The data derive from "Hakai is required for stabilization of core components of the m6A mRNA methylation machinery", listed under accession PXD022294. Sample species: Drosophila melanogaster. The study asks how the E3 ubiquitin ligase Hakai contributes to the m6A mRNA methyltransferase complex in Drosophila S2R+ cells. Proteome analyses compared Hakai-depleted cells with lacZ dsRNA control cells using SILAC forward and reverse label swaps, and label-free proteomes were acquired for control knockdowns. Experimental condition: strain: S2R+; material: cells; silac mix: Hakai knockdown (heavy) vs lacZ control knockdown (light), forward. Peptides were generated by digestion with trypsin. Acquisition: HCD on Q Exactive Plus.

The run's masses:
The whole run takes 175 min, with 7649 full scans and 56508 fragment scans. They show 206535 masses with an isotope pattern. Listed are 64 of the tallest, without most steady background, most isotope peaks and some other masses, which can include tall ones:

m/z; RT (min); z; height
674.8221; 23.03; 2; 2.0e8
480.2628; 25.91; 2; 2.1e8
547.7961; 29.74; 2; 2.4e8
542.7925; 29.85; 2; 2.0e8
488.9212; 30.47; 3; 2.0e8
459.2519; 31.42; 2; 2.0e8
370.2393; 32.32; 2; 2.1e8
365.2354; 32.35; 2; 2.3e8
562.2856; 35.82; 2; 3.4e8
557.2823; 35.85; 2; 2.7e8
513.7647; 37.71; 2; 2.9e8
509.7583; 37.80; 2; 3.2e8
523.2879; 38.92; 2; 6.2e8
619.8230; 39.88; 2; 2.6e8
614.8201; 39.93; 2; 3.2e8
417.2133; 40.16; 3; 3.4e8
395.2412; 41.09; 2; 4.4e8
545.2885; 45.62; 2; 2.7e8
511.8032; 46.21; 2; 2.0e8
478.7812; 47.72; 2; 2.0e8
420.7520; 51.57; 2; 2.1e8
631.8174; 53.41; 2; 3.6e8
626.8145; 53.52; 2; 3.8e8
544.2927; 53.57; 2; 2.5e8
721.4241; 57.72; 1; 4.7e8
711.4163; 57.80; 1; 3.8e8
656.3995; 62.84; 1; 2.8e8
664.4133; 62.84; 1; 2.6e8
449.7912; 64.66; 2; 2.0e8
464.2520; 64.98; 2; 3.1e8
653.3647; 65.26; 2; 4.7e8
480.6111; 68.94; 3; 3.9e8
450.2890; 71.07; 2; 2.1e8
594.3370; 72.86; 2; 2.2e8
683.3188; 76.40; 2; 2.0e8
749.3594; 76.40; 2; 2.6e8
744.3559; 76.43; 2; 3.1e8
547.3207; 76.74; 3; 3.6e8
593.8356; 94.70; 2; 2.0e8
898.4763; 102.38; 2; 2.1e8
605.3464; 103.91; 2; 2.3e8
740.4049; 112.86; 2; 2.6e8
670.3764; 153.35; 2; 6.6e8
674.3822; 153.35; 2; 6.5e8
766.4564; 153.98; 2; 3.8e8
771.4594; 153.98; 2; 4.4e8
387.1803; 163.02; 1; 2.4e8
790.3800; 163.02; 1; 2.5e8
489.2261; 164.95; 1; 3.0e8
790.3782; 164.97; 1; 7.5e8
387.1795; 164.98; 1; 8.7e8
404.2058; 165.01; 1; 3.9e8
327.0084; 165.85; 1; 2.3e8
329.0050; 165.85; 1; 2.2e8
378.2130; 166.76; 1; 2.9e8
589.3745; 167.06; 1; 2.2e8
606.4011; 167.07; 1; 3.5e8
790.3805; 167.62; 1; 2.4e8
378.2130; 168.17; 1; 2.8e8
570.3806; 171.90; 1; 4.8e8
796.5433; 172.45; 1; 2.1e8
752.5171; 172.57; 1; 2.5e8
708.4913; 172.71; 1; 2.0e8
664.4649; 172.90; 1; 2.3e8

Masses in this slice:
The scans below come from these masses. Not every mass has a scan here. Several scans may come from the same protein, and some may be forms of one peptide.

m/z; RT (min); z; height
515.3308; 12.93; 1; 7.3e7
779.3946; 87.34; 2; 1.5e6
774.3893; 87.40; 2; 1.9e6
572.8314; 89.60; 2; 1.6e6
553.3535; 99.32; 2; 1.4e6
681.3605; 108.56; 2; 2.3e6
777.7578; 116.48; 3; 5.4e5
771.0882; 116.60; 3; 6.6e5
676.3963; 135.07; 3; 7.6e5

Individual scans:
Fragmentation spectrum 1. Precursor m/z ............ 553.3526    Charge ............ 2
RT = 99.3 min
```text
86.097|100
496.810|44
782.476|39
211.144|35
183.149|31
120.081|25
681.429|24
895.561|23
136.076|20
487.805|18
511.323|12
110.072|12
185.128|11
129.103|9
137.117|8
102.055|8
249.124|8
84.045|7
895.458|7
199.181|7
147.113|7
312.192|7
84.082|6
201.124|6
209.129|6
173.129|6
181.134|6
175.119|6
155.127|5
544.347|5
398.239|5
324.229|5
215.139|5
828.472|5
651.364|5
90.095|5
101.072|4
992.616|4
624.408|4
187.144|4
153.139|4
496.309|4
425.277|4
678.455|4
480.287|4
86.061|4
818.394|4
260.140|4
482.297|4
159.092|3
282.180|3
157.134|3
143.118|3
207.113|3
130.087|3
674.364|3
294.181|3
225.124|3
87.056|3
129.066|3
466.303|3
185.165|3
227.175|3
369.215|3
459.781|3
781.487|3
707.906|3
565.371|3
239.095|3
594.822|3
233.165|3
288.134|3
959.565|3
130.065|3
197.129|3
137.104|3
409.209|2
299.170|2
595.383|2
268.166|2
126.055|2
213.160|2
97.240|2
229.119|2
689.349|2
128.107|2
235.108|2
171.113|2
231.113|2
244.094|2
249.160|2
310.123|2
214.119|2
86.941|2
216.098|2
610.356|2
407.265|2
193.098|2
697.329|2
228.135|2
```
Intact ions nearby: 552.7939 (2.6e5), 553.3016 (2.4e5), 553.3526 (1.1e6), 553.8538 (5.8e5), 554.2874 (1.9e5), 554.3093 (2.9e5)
Shortlist:
- LPLTGIIVNR(+10) (almost certain)
Identified fragments:
imm(L/I): 86.097
imm(N): 87.056
int. GI-CO: 143.118
int. GI: 171.113
a2+: 183.149
y1+: 185.128
int. IV-CO: 185.165
int. LT-CO: 187.144
int. LT-H2O: 197.129
int. II-CO: 199.181
b2+: 211.144
int. IV: 213.160
int. VN: 214.119
int. LT: 215.139
int. II: 227.175
int. PLT-H2O: 294.181
y2+: 299.170
int. PLT: 312.192
b3+: 324.229
int. PLTG: 369.215
y3+: 398.239
b4-H2O+: 407.265
b4+: 425.277
b5+: 482.297
y9-H2O++: 487.805
y9++: 496.810
y4+: 511.323
prec-H2O++: 544.347
b6+: 595.383
y5+: 624.408
y6+: 681.429
y7+: 782.476
y8+: 895.561
y9+: 992.616

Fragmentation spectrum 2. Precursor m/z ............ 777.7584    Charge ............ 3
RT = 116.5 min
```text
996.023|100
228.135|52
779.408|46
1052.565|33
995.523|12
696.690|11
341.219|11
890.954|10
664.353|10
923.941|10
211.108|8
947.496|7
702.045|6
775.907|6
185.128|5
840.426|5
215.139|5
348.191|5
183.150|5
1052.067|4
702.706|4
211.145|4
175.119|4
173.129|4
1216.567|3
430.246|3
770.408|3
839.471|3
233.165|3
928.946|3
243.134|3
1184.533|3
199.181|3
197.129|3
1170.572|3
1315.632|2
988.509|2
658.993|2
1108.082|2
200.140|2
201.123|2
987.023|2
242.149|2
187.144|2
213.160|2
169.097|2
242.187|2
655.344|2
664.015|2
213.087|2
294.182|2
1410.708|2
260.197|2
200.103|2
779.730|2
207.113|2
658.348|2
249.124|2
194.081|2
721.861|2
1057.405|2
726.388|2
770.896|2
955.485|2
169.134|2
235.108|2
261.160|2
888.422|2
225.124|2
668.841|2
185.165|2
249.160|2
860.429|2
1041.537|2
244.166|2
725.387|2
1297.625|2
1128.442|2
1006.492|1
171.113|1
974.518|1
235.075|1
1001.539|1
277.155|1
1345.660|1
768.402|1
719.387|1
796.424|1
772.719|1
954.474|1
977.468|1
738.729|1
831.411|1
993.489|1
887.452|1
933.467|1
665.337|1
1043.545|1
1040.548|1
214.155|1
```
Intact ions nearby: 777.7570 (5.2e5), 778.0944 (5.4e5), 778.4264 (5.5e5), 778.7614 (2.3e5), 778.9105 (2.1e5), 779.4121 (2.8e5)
Shortlist:
- VQLPLTETIR(+10)PPEEIQEYR(+10) (almost certain)
Identified fragments:
int. LP-CO: 183.150
y1+: 185.128
int. LT-CO: 187.144
int. LT-H2O: 197.129
a2+: 200.140
b2-NH3+: 211.108
int. LP: 211.145
int. QL-CO: 214.155
int. LT: 215.139
int. EI-H2O: 225.124
b2+: 228.135
int. QL: 242.149
int. EI: 243.134
b3+: 341.219
y2+: 348.191
y16+++: 664.353
y10++: 668.841
y17+++: 702.045
y11++: 725.387
y12++: 775.907
y13++: 840.426
y14++: 890.954
y15++: 947.496
y16-H2O++: 987.023
y16++: 996.023
y17++: 1052.565
y18-NH3++: 1108.082
y9+: 1170.572

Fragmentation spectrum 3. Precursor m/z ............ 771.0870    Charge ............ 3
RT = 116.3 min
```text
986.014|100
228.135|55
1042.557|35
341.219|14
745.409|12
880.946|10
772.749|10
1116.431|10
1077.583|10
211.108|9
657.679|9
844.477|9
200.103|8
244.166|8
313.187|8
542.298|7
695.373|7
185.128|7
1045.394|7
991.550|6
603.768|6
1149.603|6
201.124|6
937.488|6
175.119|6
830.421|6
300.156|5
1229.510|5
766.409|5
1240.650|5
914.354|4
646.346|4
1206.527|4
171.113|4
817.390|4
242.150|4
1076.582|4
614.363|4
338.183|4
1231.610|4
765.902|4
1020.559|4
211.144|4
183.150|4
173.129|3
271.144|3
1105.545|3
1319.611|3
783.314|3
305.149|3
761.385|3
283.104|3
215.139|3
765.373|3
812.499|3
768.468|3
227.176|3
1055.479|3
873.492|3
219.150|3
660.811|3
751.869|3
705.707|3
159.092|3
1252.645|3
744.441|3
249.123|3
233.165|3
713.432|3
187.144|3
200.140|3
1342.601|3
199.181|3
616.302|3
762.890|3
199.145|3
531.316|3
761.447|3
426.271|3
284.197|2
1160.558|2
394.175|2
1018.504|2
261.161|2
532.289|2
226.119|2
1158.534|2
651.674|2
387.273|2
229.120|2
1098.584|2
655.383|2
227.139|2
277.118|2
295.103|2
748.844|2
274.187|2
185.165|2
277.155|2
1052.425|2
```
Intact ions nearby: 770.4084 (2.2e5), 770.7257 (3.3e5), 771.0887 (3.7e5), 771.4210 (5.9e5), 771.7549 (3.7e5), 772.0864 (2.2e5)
Against scan 2, the neutral mass is about 20.01 Da lighter. The peaks in common include scan 2's b2+ and b3+. Moved by the same mass, divided by the ion's charge: scan 2's y12++ to 765.902, y13++ to 830.421, y14++ to 880.946, y15++ to 937.488, y16++ to 986.014.
Shortlist:
- VQLPLTETIRPPEEIQEYR (almost certain)
Identified fragments:
y1+: 175.119
int. LP-CO: 183.150
int. LT-CO: 187.144
a2+: 200.140
b2-NH3+: 211.108
int. LP: 211.144
int. LT: 215.139
b2+: 228.135
int. QL: 242.150
y2+: 338.183
b3+: 341.219
y16+++: 657.679
y17+++: 695.373
y12++: 765.902
y12++ isotope: 766.409
y13++: 830.421
y14++: 880.946
y15++: 937.488
y16++: 986.014
y17++: 1042.557
y9+: 1160.558

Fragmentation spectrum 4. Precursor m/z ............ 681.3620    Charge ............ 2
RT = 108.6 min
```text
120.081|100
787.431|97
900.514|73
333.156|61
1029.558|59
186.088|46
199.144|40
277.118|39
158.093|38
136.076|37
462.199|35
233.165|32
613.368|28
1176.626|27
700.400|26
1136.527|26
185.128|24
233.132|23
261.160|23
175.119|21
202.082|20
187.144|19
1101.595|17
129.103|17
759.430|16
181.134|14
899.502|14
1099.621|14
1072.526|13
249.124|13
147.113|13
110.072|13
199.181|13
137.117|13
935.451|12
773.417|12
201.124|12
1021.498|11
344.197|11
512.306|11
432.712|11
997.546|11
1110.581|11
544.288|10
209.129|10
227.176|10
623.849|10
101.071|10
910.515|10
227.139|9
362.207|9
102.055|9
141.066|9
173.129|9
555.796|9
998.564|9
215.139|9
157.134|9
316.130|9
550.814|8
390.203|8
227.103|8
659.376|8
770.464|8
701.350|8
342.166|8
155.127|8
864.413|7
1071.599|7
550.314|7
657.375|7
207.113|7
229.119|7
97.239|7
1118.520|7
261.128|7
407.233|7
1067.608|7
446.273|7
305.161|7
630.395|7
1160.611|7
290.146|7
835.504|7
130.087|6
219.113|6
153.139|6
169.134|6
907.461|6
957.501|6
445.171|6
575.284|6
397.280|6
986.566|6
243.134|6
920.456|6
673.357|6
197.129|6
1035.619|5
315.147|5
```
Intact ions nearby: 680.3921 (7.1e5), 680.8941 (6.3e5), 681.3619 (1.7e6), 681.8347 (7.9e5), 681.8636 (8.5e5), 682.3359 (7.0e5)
Shortlist:
- NAFEISSPLIDR (almost certain)
Identified fragments:
imm(E): 102.055
imm(F): 120.081
a2+: 158.093
int. IS-CO: 173.129
y1+: 175.119
b2+: 186.088
int. LI-CO: 199.181
int. IS: 201.124
int. EI-CO: 215.139
int. AF: 219.113
int. LI: 227.176
int. ID: 229.119
int. EI: 243.134
int. FE-CO: 249.124
int. FE: 277.118
y2+: 290.146
a3+: 305.161
b3-H2O+: 315.147
b3-NH3+: 316.130
b3+: 333.156
int. FEI: 390.203
b4-NH3+: 445.171
b4+: 462.199
b5+: 575.284
y5+: 613.368
y6+: 700.400
y7+: 787.431
y8+: 900.514
y9+: 1029.558
y10+: 1176.626
Probably mixed in: IFTVEILHM(ox)IK [z=2] - y1+ 147.113, b2+ 261.160, b3+ 362.207, y3+ 407.233, y4+ 544.288, y5+ 657.375, y6+ 770.464, y7+ 899.502, y8+ 998.564, y9+ 1099.621

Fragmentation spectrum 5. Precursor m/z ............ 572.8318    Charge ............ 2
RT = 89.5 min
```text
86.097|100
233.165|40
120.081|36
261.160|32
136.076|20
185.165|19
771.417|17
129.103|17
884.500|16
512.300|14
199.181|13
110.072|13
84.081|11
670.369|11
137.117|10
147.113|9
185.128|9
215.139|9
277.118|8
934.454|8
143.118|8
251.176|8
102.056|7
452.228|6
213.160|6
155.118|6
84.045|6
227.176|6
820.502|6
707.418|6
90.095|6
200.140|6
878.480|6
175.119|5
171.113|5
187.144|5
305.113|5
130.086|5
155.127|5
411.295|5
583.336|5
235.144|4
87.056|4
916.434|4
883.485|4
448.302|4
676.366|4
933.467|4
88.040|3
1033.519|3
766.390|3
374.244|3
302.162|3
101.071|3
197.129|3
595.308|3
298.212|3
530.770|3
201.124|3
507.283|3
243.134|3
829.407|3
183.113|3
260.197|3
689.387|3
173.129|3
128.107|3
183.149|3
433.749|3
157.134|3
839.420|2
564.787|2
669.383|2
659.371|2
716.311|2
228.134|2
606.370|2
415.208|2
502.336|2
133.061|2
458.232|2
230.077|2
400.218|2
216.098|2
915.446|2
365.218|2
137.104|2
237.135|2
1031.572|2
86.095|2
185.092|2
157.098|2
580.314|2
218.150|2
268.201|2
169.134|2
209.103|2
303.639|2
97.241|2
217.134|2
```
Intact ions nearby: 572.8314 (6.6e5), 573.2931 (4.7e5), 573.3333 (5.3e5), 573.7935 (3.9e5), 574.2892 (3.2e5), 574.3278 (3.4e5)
Shortlist:
- LFLTSAPLM(ox)K(+8) (almost certain)
Identified fragments:
imm(L/I): 86.097
imm(F): 120.081
y1-H2O+: 137.117
y1+: 155.127
int. LT-CO: 187.144
int. LT-H2O: 197.129
int. LT: 215.139
a2+: 233.165
b2+: 261.160
y2+: 302.162
b3+: 374.244
y8-H2O++: 433.749
y4-CH4SO+: 448.302
y9-H2O++: 507.283
y4+: 512.300
y5+: 583.336
y6-CH4SO+: 606.370
y6+: 670.369
y7-CH4SO+: 707.418
y7+: 771.417
y8-CH4SO+: 820.502
y8+: 884.500
y9+: 1031.572

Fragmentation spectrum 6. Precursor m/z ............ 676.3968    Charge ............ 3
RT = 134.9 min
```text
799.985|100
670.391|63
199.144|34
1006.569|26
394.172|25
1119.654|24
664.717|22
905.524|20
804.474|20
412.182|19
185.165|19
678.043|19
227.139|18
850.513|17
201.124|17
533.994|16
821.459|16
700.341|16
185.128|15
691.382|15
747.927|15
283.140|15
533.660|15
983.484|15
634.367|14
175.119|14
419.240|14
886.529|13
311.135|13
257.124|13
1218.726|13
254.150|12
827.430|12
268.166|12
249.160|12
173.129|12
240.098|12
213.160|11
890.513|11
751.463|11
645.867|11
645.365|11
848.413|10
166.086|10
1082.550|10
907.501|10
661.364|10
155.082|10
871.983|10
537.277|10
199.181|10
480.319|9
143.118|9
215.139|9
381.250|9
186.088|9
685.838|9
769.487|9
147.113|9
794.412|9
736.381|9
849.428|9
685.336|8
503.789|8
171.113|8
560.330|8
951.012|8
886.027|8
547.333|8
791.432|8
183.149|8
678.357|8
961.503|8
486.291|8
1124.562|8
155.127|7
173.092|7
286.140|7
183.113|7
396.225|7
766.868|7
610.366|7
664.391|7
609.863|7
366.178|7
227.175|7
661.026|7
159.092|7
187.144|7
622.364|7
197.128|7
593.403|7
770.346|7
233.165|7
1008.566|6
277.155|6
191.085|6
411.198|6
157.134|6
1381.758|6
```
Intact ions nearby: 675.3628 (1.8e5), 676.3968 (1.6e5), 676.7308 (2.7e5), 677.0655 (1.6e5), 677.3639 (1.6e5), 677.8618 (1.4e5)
Shortlist:
- QGAATPGLLVLTTGLSKPFR (almost certain)
Identified fragments:
y1+: 175.119
b2+: 186.088
b3-NH3+: 240.098
b3+: 257.124
int. PGL: 268.166
b4-NH3+: 311.135
int. PGLL: 381.250
b5-H2O+: 411.198
b5-NH3+: 412.182
y3+: 419.240
int. PGLLV: 480.319
y9++: 503.789
y4+: 547.333
y10++: 560.330
int. PGLLVL: 593.403
y11++: 609.863
y11++ isotope: 610.366
y5+: 634.367
prec-H2O+++: 670.391
b8-H2O+: 678.357
y14++: 751.463
y15++: 799.985
y7+: 804.474
y16++: 850.513
y17++: 886.027
y17++ isotope: 886.529
b10-H2O+: 890.513
y8+: 905.524
y9+: 1006.569
y10+: 1119.654
y11+: 1218.726

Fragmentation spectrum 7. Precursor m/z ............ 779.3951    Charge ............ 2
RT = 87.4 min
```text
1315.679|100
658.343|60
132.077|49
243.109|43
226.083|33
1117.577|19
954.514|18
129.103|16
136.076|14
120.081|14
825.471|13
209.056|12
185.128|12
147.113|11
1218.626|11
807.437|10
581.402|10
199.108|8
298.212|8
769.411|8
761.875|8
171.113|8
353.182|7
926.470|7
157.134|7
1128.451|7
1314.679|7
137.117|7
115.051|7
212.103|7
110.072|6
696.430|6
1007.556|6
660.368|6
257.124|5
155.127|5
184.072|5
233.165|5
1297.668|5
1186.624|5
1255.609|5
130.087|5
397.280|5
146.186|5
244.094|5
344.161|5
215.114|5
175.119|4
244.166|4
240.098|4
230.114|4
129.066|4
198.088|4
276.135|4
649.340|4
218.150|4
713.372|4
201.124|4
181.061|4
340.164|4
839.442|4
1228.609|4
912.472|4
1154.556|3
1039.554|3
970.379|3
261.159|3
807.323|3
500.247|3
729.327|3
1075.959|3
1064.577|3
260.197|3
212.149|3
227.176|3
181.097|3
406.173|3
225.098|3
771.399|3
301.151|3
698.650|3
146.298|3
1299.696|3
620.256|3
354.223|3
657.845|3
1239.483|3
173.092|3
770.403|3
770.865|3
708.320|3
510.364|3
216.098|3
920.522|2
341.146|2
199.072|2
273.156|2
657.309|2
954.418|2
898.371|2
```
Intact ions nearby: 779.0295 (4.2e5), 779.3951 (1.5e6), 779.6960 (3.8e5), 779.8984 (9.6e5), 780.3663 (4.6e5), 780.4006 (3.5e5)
Shortlist:
- NQPTYEEDALVLR(+10) (almost certain)
Identified fragments:
imm(Y): 136.076
int. PT-CO: 171.113
int. PT-H2O: 181.097
y1+: 185.128
int. PT: 199.108
a2+: 215.114
b2-H2O+: 225.098
b2-NH3+: 226.083
b2+: 243.109
y2+: 298.212
b3+: 340.164
y3+: 397.280
y4+: 510.364
y5+: 581.402
int. PTYEE: 620.256
y11-H2O++: 649.340
y11++: 658.343
y6+: 696.430
y12-H2O++: 713.372
y7+: 825.471
y8+: 954.514
y9+: 1117.577
y10+: 1218.626
y11-H2O+: 1297.668
y11+: 1315.679

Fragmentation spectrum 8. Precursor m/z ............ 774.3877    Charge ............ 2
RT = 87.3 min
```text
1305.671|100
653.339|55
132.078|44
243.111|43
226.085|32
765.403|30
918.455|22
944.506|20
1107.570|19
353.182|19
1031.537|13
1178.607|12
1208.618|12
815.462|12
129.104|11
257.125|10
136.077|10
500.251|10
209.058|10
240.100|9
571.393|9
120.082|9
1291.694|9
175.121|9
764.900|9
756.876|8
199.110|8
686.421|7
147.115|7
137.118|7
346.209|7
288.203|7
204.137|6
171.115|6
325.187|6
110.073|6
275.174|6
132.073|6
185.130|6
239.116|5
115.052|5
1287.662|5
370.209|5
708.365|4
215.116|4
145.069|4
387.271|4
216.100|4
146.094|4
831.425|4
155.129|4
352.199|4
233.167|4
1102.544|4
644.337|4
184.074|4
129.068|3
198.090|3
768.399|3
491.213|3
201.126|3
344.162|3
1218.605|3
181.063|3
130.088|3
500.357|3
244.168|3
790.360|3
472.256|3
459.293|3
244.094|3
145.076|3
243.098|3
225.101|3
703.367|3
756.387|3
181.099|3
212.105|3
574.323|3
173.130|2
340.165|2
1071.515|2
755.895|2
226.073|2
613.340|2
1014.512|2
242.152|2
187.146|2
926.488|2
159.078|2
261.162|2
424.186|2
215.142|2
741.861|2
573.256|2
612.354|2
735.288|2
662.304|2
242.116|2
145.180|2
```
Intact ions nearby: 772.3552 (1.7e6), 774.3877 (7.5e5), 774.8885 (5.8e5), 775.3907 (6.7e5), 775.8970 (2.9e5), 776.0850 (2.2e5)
Relative to scan 7, the neutral mass is about 10.01 Da lighter. The peaks in common include that scan's b2+ and b3+. Shifted by that mass: scan 7's y2+ to 288.203, y3+ to 387.271, y4+ to 500.357, y5+ to 571.393, y6+ to 686.421.
Shortlist:
- NQPTYEEDALVLR (almost certain)
Identified fragments:
imm(Y): 136.077
int. PT-CO: 171.115
y1+: 175.121
int. PT-H2O: 181.099
int. AL: 185.130
int. PT: 199.110
a2+: 215.116
b2-H2O+: 225.101
b2-NH3+: 226.085
b2+: 243.111
y2+: 288.203
b3+: 340.165
y3+: 387.271
b4-NH3+: 424.186
int. PTYE: 491.213
y4+: 500.357
y5+: 571.393
y11-H2O++: 644.337
y11++: 653.339
y6+: 686.421
y12-H2O++: 708.365
int. PTYEED: 735.288
y7+: 815.462
y8-H2O+: 926.488
y8+: 944.506
y9+: 1107.570
y10+: 1208.618
y11-H2O+: 1287.662
y11+: 1305.671

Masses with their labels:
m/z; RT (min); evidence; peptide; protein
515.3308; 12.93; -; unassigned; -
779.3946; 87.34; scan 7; NQPTYEEDALVLR(+10); RtGEF
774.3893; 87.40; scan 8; NQPTYEEDALVLR; RtGEF
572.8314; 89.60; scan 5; LFLTSAPLM(ox)K(+8); RtGEF
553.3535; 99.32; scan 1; LPLTGIIVNR(+10); RtGEF
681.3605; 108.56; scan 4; NAFEISSPLIDR; RtGEF
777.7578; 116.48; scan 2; VQLPLTETIR(+10)PPEEIQEYR(+10); RtGEF
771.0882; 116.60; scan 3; VQLPLTETIRPPEEIQEYR; RtGEF
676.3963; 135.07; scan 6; QGAATPGLLVLTTGLSKPFR; RtGEF

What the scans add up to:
- Scans 1, 2, 3, 4, 5, 6, 7 and 8: 6 peptides of Rho-type guanine nucleotide exchange factor, isoform D (RtGEF, A8DZ20). These scans cover residues 61-79, 150-159, 190-209, 323-332, 341-352 and 592-604 of its 973 residues.